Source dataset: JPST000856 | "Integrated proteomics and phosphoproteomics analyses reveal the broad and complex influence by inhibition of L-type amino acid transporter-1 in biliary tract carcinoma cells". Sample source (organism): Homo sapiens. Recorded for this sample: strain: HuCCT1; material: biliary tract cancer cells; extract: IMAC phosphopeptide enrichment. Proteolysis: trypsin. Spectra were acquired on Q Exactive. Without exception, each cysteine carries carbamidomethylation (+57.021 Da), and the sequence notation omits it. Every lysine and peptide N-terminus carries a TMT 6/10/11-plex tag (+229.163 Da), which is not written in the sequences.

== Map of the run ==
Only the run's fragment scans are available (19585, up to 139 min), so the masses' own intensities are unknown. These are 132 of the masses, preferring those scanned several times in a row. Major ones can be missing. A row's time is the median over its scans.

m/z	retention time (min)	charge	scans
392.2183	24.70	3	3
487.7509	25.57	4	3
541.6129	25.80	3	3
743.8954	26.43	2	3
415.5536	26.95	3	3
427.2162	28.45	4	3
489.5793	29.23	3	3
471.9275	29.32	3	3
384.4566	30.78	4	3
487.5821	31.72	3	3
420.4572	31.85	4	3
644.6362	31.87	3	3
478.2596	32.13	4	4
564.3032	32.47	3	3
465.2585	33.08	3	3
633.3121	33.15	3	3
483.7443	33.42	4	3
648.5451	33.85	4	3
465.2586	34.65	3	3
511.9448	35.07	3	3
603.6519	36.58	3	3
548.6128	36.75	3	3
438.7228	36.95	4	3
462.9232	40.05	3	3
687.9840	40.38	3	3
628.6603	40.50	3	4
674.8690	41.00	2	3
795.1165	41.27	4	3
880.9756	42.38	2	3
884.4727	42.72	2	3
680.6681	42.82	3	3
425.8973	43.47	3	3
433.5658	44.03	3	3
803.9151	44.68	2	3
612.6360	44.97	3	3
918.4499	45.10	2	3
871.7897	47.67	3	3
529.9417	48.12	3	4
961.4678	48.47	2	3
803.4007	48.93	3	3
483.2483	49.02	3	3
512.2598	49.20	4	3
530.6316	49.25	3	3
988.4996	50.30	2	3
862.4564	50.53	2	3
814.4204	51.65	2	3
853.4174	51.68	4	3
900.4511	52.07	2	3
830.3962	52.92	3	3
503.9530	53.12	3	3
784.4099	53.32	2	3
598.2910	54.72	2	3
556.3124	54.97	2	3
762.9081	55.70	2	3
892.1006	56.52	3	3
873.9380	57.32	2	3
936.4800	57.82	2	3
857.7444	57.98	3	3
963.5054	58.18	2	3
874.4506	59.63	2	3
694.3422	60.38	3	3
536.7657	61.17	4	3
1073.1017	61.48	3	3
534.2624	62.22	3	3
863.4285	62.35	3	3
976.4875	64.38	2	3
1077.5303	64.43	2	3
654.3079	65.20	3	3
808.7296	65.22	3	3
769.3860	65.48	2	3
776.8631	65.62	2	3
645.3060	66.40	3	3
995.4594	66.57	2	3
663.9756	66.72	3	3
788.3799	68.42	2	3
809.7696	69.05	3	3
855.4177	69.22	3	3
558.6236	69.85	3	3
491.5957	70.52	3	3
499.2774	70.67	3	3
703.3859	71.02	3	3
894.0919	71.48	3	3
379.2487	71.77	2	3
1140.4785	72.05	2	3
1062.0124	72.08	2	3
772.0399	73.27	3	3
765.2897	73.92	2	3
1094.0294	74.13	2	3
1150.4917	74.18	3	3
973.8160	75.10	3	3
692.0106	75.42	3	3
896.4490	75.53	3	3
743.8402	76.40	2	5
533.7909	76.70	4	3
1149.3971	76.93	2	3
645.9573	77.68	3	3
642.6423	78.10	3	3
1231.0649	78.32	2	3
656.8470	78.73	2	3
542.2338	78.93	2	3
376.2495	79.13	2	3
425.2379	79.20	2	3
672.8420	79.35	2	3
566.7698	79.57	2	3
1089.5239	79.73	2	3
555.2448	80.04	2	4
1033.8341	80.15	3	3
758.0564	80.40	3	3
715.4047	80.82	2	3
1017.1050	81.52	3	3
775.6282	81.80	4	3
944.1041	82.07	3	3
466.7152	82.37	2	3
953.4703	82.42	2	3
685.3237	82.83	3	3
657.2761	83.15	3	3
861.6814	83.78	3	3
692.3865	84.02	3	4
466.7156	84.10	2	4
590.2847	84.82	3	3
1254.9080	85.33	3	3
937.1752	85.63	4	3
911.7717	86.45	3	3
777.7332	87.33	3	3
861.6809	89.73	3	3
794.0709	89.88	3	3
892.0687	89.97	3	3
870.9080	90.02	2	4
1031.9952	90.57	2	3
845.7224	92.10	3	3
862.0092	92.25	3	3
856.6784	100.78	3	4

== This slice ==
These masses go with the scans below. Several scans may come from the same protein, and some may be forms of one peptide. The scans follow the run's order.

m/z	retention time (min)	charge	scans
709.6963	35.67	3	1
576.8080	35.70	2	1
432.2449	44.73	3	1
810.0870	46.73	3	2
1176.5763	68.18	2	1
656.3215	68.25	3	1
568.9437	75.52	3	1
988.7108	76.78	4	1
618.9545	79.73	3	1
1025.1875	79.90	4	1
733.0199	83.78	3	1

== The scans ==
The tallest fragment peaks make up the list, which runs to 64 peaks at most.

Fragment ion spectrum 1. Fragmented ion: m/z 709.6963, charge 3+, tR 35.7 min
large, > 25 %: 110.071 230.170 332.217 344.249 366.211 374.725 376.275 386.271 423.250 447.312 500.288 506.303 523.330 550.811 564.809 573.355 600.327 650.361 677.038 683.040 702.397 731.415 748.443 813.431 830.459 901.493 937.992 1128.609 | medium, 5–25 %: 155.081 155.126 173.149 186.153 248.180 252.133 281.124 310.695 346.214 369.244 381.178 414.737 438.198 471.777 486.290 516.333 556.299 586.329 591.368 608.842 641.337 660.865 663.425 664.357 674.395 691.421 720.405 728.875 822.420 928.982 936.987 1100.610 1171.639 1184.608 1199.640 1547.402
Fragment annotation: y1 +K 376.28 | y2 +A 447.31 | b1 +R 386.27 | b2 +H 523.33 | b3^2 +P 310.70 | b4 +A 691.42 | b4^2 346.21 | b5 +G 748.44 | b5^2 374.73 | b6^2 +P 423.25 | b7^2 +P 471.78 | b8^2 +G 500.29 | b9 +E 1128.61 | b9^2 564.81 | b10 +A 1199.64 | b10^2 600.33 | b11^2 +Q 664.36 | b12^2 +E 728.88 | y3-H3PO4 516.33 | y4-H3PO4 573.36 | y5-H3PO4 702.40 | y6-H3PO4 830.46 | y7-H3PO4 901.49 | y10-H3PO4 1184.61 | y11-H3PO4^2 641.34 | y15-H3PO4^2 822.42 | b2-NH3 506.30 | b4-NH3 674.40 | b5-NH3 731.42 | b5-NH3^2 366.21 | b6-NH3^2 414.74 | b9-NH3^2 556.30 | a4 663.43 | a9 1100.61 | precursor-H3PO4^3 677.04 | internal-GP 155.08 | internal-GPP 252.13 | internal-PPGE 381.18 | imm(H) 110.07 | tag ion 230.17
Top hit: RHPAGPPGEAQEGS[Phospho]AK
Match confidence: 0.99
Could also be: none

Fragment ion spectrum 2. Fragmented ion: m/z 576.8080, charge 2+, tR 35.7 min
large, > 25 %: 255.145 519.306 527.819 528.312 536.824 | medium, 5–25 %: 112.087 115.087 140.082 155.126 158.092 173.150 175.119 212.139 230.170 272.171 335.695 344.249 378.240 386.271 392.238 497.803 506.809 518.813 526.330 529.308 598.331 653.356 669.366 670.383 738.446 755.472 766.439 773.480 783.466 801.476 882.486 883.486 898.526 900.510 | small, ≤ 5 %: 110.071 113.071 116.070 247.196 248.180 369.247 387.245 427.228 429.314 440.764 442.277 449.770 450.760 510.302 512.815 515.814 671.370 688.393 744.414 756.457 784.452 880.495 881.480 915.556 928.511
Fragment annotation: y1 +R 175.12 | y2 +P 272.17 | y4 +GL 442.28 | y5 +S 529.31 | b1 +R 386.27 | y1-NH3 158.09 | y2-NH3 255.15 | y6-H3PO4 598.33 | y7-H3PO4 669.37 | b3-H3PO4 526.33 | b5-H3PO4 670.38 | b5-H3PO4^2 335.70 | b6-H3PO4 783.47 | b6-H3PO4^2 392.24 | b7-H3PO4^2 440.76 | a2 429.31 | precursor-H3PO4^2 527.82 | imm(R-NH3) 112.09 | tag ion 230.17
Top hit: RAS[Phospho]SGLPR
Match confidence: 0.95
Could also be: none

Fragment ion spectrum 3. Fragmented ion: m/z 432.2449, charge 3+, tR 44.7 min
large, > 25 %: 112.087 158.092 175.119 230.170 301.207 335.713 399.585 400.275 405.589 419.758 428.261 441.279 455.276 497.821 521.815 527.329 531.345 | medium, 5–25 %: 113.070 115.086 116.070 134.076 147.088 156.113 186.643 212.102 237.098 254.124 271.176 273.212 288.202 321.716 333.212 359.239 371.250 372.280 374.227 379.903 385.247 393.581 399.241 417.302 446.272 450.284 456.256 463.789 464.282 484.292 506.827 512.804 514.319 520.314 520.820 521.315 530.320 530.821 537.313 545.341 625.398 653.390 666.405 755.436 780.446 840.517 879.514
Fragment annotation: y1 +R 175.12 | y2 +I 288.20 | y3 +A 359.24 | b1 +A 301.21 | b2 +V 400.28 | b3 +N 514.32 | b4^2 +R 335.71 | b5^2 +V 385.25 | y1-NH3 158.09 | y2-NH3 271.18 | y4-H3PO4 428.26 | y5-H3PO4 527.33 | y7-H3PO4^2 399.24 | b4-NH3 653.39 | b6-H3PO4^2 419.76 | b7-H3PO4^2 455.28 | a1 273.21 | a2 372.28 | precursor-H3PO4^3 399.59 | imm(R-NH3) 112.09 | tag ion 230.17
Top hit: AVNRVS[Phospho]AIR
Match confidence: 0.99
Could also be: none

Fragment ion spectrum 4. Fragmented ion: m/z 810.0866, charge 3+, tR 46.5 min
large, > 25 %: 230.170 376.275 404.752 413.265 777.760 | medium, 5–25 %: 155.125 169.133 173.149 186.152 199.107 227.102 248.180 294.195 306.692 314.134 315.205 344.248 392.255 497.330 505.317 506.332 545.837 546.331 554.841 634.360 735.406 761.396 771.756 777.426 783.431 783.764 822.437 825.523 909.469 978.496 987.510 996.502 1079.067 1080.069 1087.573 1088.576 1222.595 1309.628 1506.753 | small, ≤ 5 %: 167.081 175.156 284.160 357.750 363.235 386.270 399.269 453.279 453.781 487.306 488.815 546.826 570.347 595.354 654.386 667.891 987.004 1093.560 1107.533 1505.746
Fragment annotation: y1 +K 376.28 | y2 +E 505.32 | y3 +E 634.36 | y4 +T 735.41 | y5 +S 822.44 | y6 +S 909.47 | y7 +S 996.50 | y9 +PE 1222.60 | y10 +S 1309.63 | y12 +PV 1505.75 | b1 +R 386.27 | b3^2 +SR 315.21 | y2-H2O 487.31 | y8-H2O 1107.53 | b3-NH3^2 306.69 | b4-NH3^2 363.24 | b5-H3PO4 825.52 | b5-H3PO4^2 413.27 | b8-H3PO4^2 554.84 | b10-H3PO4^2 667.89 | precursor-H3PO4^3 777.43 | internal-PE-CO 199.11 | internal-PE 227.10 | internal-PVS 284.16 | internal-SPE 314.13 | tag ion 230.17 | precursor-H3PO4^3 13C 777.76 | y12 13C 1506.75
Top hit: RSRLT[Phospho]PVSPESSSTEEK
Match confidence: 0.99
Could also be: none

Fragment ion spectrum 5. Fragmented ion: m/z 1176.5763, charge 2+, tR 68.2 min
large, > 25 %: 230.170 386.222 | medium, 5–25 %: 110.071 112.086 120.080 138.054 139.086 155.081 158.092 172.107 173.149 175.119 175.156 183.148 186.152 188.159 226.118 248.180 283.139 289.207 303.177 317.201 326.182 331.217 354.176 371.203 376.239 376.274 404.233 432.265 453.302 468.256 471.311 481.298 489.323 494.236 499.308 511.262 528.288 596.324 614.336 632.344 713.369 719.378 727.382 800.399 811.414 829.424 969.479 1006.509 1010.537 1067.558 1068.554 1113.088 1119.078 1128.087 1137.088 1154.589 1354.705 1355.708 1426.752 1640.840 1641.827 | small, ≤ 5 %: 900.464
Fragment annotation: y1 +R 175.12 | y3 +GA 303.18 | y6 +PGA 528.29 | y9 +GGA 713.37 | y10 +S 800.40 | y12 +PL 1010.54 | y13 +G 1067.56 | y14 +S 1154.59 | y16 +SL 1354.71 | b1 +S 317.20 | b2 +S 404.23 | b4 +ID 632.34 | y1-NH3 158.09 | y6-NH3 511.26 | y22-H3PO4^2 969.48 | b2-H2O 386.22 | b3-H2O 499.31 | b4-H2O 614.34 | b6-H3PO4 829.42 | b7-H3PO4 900.46 | a1 289.21 | a2 376.24 | a3 489.32 | internal-GP 155.08 | internal-GAP 226.12 | internal-GGAP 283.14 | internal-PGAGA 354.18 | imm(R-NH3) 112.09 | tag ion 230.17 | y16 13C 1355.71
Top hit: SSIDS[Phospho]QASLSGPLSGGAPGAGAR
Match confidence: 0.50
Could also be: SS[Phospho]IDSQASLSGPLSGGAPGAGAR (confidence 0.40); SSIDSQAS[Phospho]LSGPLSGGAPGAGAR (confidence 0.05)

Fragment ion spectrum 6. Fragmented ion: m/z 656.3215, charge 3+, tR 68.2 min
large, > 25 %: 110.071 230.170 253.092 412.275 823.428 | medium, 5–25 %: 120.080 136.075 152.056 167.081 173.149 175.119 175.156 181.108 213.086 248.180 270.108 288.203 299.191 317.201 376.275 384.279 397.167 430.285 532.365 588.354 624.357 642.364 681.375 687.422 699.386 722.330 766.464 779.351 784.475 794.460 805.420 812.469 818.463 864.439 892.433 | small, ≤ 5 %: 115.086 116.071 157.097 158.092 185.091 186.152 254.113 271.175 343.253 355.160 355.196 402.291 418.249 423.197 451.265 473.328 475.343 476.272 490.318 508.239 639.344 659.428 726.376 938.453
Fragment annotation: y1 +R 175.12 | y2 +I 288.20 | y3 +Y 451.27 | y5 +ST 639.34 | y6 +S 726.38 | y7 +P 823.43 | y8 +D 938.45 | b1 +S[Phospho] 397.17 | b4 +IPN[Deamidated] 722.33 | b5 +G 779.35 | b6 +L 892.43 | y1-NH3 158.09 | y2-NH3 271.18 | y7-H2O 805.42 | b2-H3PO4 412.28 | b4-H3PO4 624.36 | b5-H3PO4 681.38 | b6-H3PO4 794.46 | a6 864.44 | internal-PS-CO 157.10 | internal-PS-H2O 167.08 | internal-PS 185.09 | internal-PN[Deamidated] 213.09 | internal-HD 253.09 | internal-PN[Deamidated]G 270.11 | internal-N[Deamidated]GLH 423.20 | imm(H) 110.07 | imm(Y) 136.08 | tag ion 230.17
Top hit: S[Phospho]IPN[Deamidated]GLHDPSSTYIR
Match confidence: 0.90
Could also be: none

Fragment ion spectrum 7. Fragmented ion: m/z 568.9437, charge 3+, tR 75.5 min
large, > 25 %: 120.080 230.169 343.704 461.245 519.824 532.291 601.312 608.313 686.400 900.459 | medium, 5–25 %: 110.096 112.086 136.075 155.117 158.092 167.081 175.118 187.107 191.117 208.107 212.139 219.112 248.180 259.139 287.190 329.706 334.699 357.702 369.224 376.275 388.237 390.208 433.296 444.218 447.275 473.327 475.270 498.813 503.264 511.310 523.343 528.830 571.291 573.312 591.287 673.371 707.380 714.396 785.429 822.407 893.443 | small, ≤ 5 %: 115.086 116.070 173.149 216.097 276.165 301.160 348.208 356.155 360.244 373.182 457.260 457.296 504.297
Fragment annotation: y1 +R 175.12 | y2 +T 276.17 | y3 +N 390.21 | y4 +A 461.25 | y5 +F 608.31 | y6 +V 707.38 | y7 +D 822.41 | y8 +A 893.44 | b1 +G 287.19 | b2 +T 388.24 | b3 +S 475.27 | b4 +G 532.29 | y1-NH3 158.09 | y2-NH3 259.14 | y3-NH3 373.18 | y4-NH3 444.22 | y5-NH3 591.29 | b3-H2O 457.26 | b5-H3PO4 601.31 | b6-H3PO4 714.40 | b7-H3PO4 785.43 | b8-H3PO4 900.46 | a2 360.24 | a3 447.28 | a4 504.30 | internal-FA-CO 191.12 | internal-NT 216.10 | internal-FA 219.11 | imm(R-NH3) 112.09 | imm(F) 120.08 | tag ion 230.17
Top hit: GTSGS[Phospho]LADVFANTR
Match confidence: 0.99
Could also be: none

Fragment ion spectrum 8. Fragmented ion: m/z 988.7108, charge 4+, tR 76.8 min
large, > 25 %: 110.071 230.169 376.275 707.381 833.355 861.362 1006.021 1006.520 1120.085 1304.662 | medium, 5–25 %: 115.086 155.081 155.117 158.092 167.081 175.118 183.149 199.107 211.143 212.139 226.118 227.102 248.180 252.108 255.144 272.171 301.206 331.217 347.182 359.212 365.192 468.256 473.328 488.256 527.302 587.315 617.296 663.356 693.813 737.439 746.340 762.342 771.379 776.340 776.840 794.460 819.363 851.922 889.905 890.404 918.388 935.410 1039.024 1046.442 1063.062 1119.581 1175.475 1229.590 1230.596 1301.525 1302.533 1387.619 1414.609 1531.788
Fragment annotation: y1 +R 175.12 | y2 +P 272.17 | y7 771.38 | b1 +E 359.21 | b2 +E 488.26 | b3 +E 617.30 | b4 +E 746.34 | b5 +D 861.36 | b6 +G 918.39 | b7 +Q 1046.44 | b8 +E 1175.48 | y1-NH3 158.09 | y2-NH3 255.14 | y7-CH4SO 707.38 | y11-CH4SO 1229.59 | b10-H3PO4 1301.53 | b11-H3PO4 1414.61 | b12-H3PO4^2 776.34 | b13-H3PO4^2 833.36 | b14-H3PO4^2 889.91 | a1 331.22 | internal-IHN 365.19 | imm(H) 110.07 | tag ion 230.17 | b12-H3PO4^2 13C 776.84 | b14-H3PO4^2 13C 890.40 | y11-CH4SO 13C 1230.60 | b10-H3PO4 13C 1302.53
Top hit: EEEEDGQEGS[Phospho]IHNLPLVTSQRPFYDGPM[Oxidation]PTPR as its M+1 isotope
Match confidence: 0.70
Could also be: EEEEDGQEGSIHNLPLVTSQRPFY[Phospho]DGPM[Oxidation]PTPR as its M+1 isotope (confidence 0.10)

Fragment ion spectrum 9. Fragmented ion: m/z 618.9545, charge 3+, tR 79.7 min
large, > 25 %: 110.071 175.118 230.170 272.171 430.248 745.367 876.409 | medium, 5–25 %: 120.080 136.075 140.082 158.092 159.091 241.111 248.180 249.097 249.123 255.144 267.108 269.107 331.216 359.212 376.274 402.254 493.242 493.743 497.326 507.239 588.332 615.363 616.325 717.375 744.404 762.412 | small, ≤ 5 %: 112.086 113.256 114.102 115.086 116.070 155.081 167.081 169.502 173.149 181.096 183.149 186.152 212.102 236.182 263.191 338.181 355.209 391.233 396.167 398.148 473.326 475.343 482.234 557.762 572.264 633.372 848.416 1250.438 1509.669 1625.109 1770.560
Fragment annotation: y1 +R 175.12 | y2 +P 272.17 | b1 +E 359.21 | b2 +A 430.25 | b3 +W 616.33 | b4 +E 745.37 | b5 +M 876.41 | b6^2 +H 507.24 | y1-NH3 158.09 | y2-NH3 255.14 | y3-H3PO4 355.21 | y5-H3PO4 615.36 | y6-H3PO4 744.40 | a1 331.22 | a2 402.25 | a3 588.33 | a4 717.38 | a5 848.42 | internal-MH-CO 241.11 | internal-HE-H2O 249.10 | internal-HE 267.11 | internal-MH 269.11 | internal-EMH 398.15 | imm(H) 110.07 | imm(R-NH3) 112.09 | imm(F) 120.08 | imm(W) 159.09 | tag ion 230.17
Top hit: EAWEMHEFLT[Phospho]PR
Match confidence: 0.99
Could also be: none

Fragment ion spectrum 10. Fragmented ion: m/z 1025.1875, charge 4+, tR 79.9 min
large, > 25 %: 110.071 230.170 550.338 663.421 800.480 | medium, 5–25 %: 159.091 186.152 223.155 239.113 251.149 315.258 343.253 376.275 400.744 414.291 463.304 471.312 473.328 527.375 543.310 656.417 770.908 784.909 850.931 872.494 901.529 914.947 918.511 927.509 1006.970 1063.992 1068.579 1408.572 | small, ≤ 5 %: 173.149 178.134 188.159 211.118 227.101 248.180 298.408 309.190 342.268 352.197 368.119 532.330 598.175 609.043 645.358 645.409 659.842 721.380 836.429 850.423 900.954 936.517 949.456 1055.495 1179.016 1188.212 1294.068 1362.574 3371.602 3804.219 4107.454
Fragment annotation: y1 +K 376.28 | y2 +S 463.30 | y3 +S 550.34 | y4 +L 663.42 | y5 +H 800.48 | y5^2 400.74 | y6 +T 901.53 | b1 +I 343.25 | b2 +A 414.29 | b3 +L 527.38 | b4 +E 656.42 | b6 +SE 872.49 | b8^2 +GR 543.31 | b12^2 784.91 | b13^2 +M 850.42 | b14^2 +E 914.95 | y2-H2O^2 223.16 | y3-H2O 532.33 | y4-H2O 645.41 | b8-NH3 1068.58 | b15-H3PO4^2 949.46 | b16-H3PO4^2 1006.97 | b17-H3PO4^2 1063.99 | a1 315.26 | internal-TH-CO 211.12 | internal-PE 227.10 | internal-TH 239.11 | internal-HL 251.15 | internal-THL 352.20 | imm(H) 110.07 | imm(W) 159.09 | tag ion 230.17 | b13^2 13C 850.93
Top hit: IALESEGRPEEQMES[Phospho]DNCS[Phospho]GGDDDWTHLSSK
Match confidence: 0.98
Could also be: none

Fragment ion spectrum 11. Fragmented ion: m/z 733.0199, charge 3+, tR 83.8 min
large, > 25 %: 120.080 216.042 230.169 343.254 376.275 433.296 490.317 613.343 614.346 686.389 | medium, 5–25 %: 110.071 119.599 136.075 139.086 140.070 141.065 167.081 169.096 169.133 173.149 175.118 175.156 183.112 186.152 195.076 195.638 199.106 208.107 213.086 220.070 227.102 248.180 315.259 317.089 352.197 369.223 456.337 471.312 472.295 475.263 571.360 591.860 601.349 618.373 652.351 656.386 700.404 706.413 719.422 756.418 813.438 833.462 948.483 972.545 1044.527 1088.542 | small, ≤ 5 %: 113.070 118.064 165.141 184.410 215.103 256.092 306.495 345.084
Fragment annotation: y1 +K 376.28 | y2 +G 433.30 | y3 +G 490.32 | y4 +Q 618.37 | y5 +T 719.42 | b1 +L 343.25 | b2 +L 456.34 | b3 +D 571.36 | b4 +D 686.39 | b5 +F 833.46 | b6 +D 948.48 | y4-NH3 601.35 | b8-H3PO4 1088.54 | a1 315.26 | internal-T[Phospho]Y-CO 317.09 | internal-T[Phospho]Y 345.08 | imm(F) 120.08 | imm(Y) 136.08 | tag ion 230.17
Top hit: LLDDFDGT[Phospho]YETQGGK
Match confidence: 0.75
Could also be: LLDDFDGTY[Phospho]ETQGGK (confidence 0.20)

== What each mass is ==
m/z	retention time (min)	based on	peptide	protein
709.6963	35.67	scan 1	RHPAGPPGEAQEGS[Phospho]AK	LLGL2
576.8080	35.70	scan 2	RAS[Phospho]SGLPR	STOML2
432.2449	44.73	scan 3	AVNRVS[Phospho]AIR	LRRC1
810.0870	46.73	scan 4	RSRLT[Phospho]PVSPESSSTEEK	SQSTM1
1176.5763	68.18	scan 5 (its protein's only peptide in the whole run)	SSIDS[Phospho]QASLSGPLSGGAPGAGAR (site uncertain)	CCDC85C (rests on one peptide)
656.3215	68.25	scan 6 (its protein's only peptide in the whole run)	S[Phospho]IPN[Deamidated]GLHDPSSTYIR	CCDC85C (rests on one peptide)
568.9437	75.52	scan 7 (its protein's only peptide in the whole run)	GTSGS[Phospho]LADVFANTR	DIP2B (rests on one peptide)
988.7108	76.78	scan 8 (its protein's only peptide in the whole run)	EEEEDGQEGS[Phospho]IHNLPLVTSQRPFYDGPM[Oxidation]PTPR as its M+1 isotope (uncertain)	WDHD1, if the peptide is right (rests on one peptide)
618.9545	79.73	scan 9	EAWEMHEFLT[Phospho]PR	PATJ
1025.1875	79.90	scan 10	IALESEGRPEEQMES[Phospho]DNCS[Phospho]GGDDDWTHLSSK	SQSTM1
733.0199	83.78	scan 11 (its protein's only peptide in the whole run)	LLDDFDGT[Phospho]YETQGGK (site uncertain)	EPHA1 (rests on one peptide)

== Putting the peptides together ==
- Scans 4 and 10: 2 peptides of Sequestosome-1 (SQSTM1, Q13501). These scans cover residues 265-281 and 314-344 of its 440 residues.
- Scans 5 and 6: 2 peptides of Coiled-coil domain-containing protein 85C (CCDC85C, A6NKD9). These scans cover residues 178-200 and 258-272 of its 419 residues.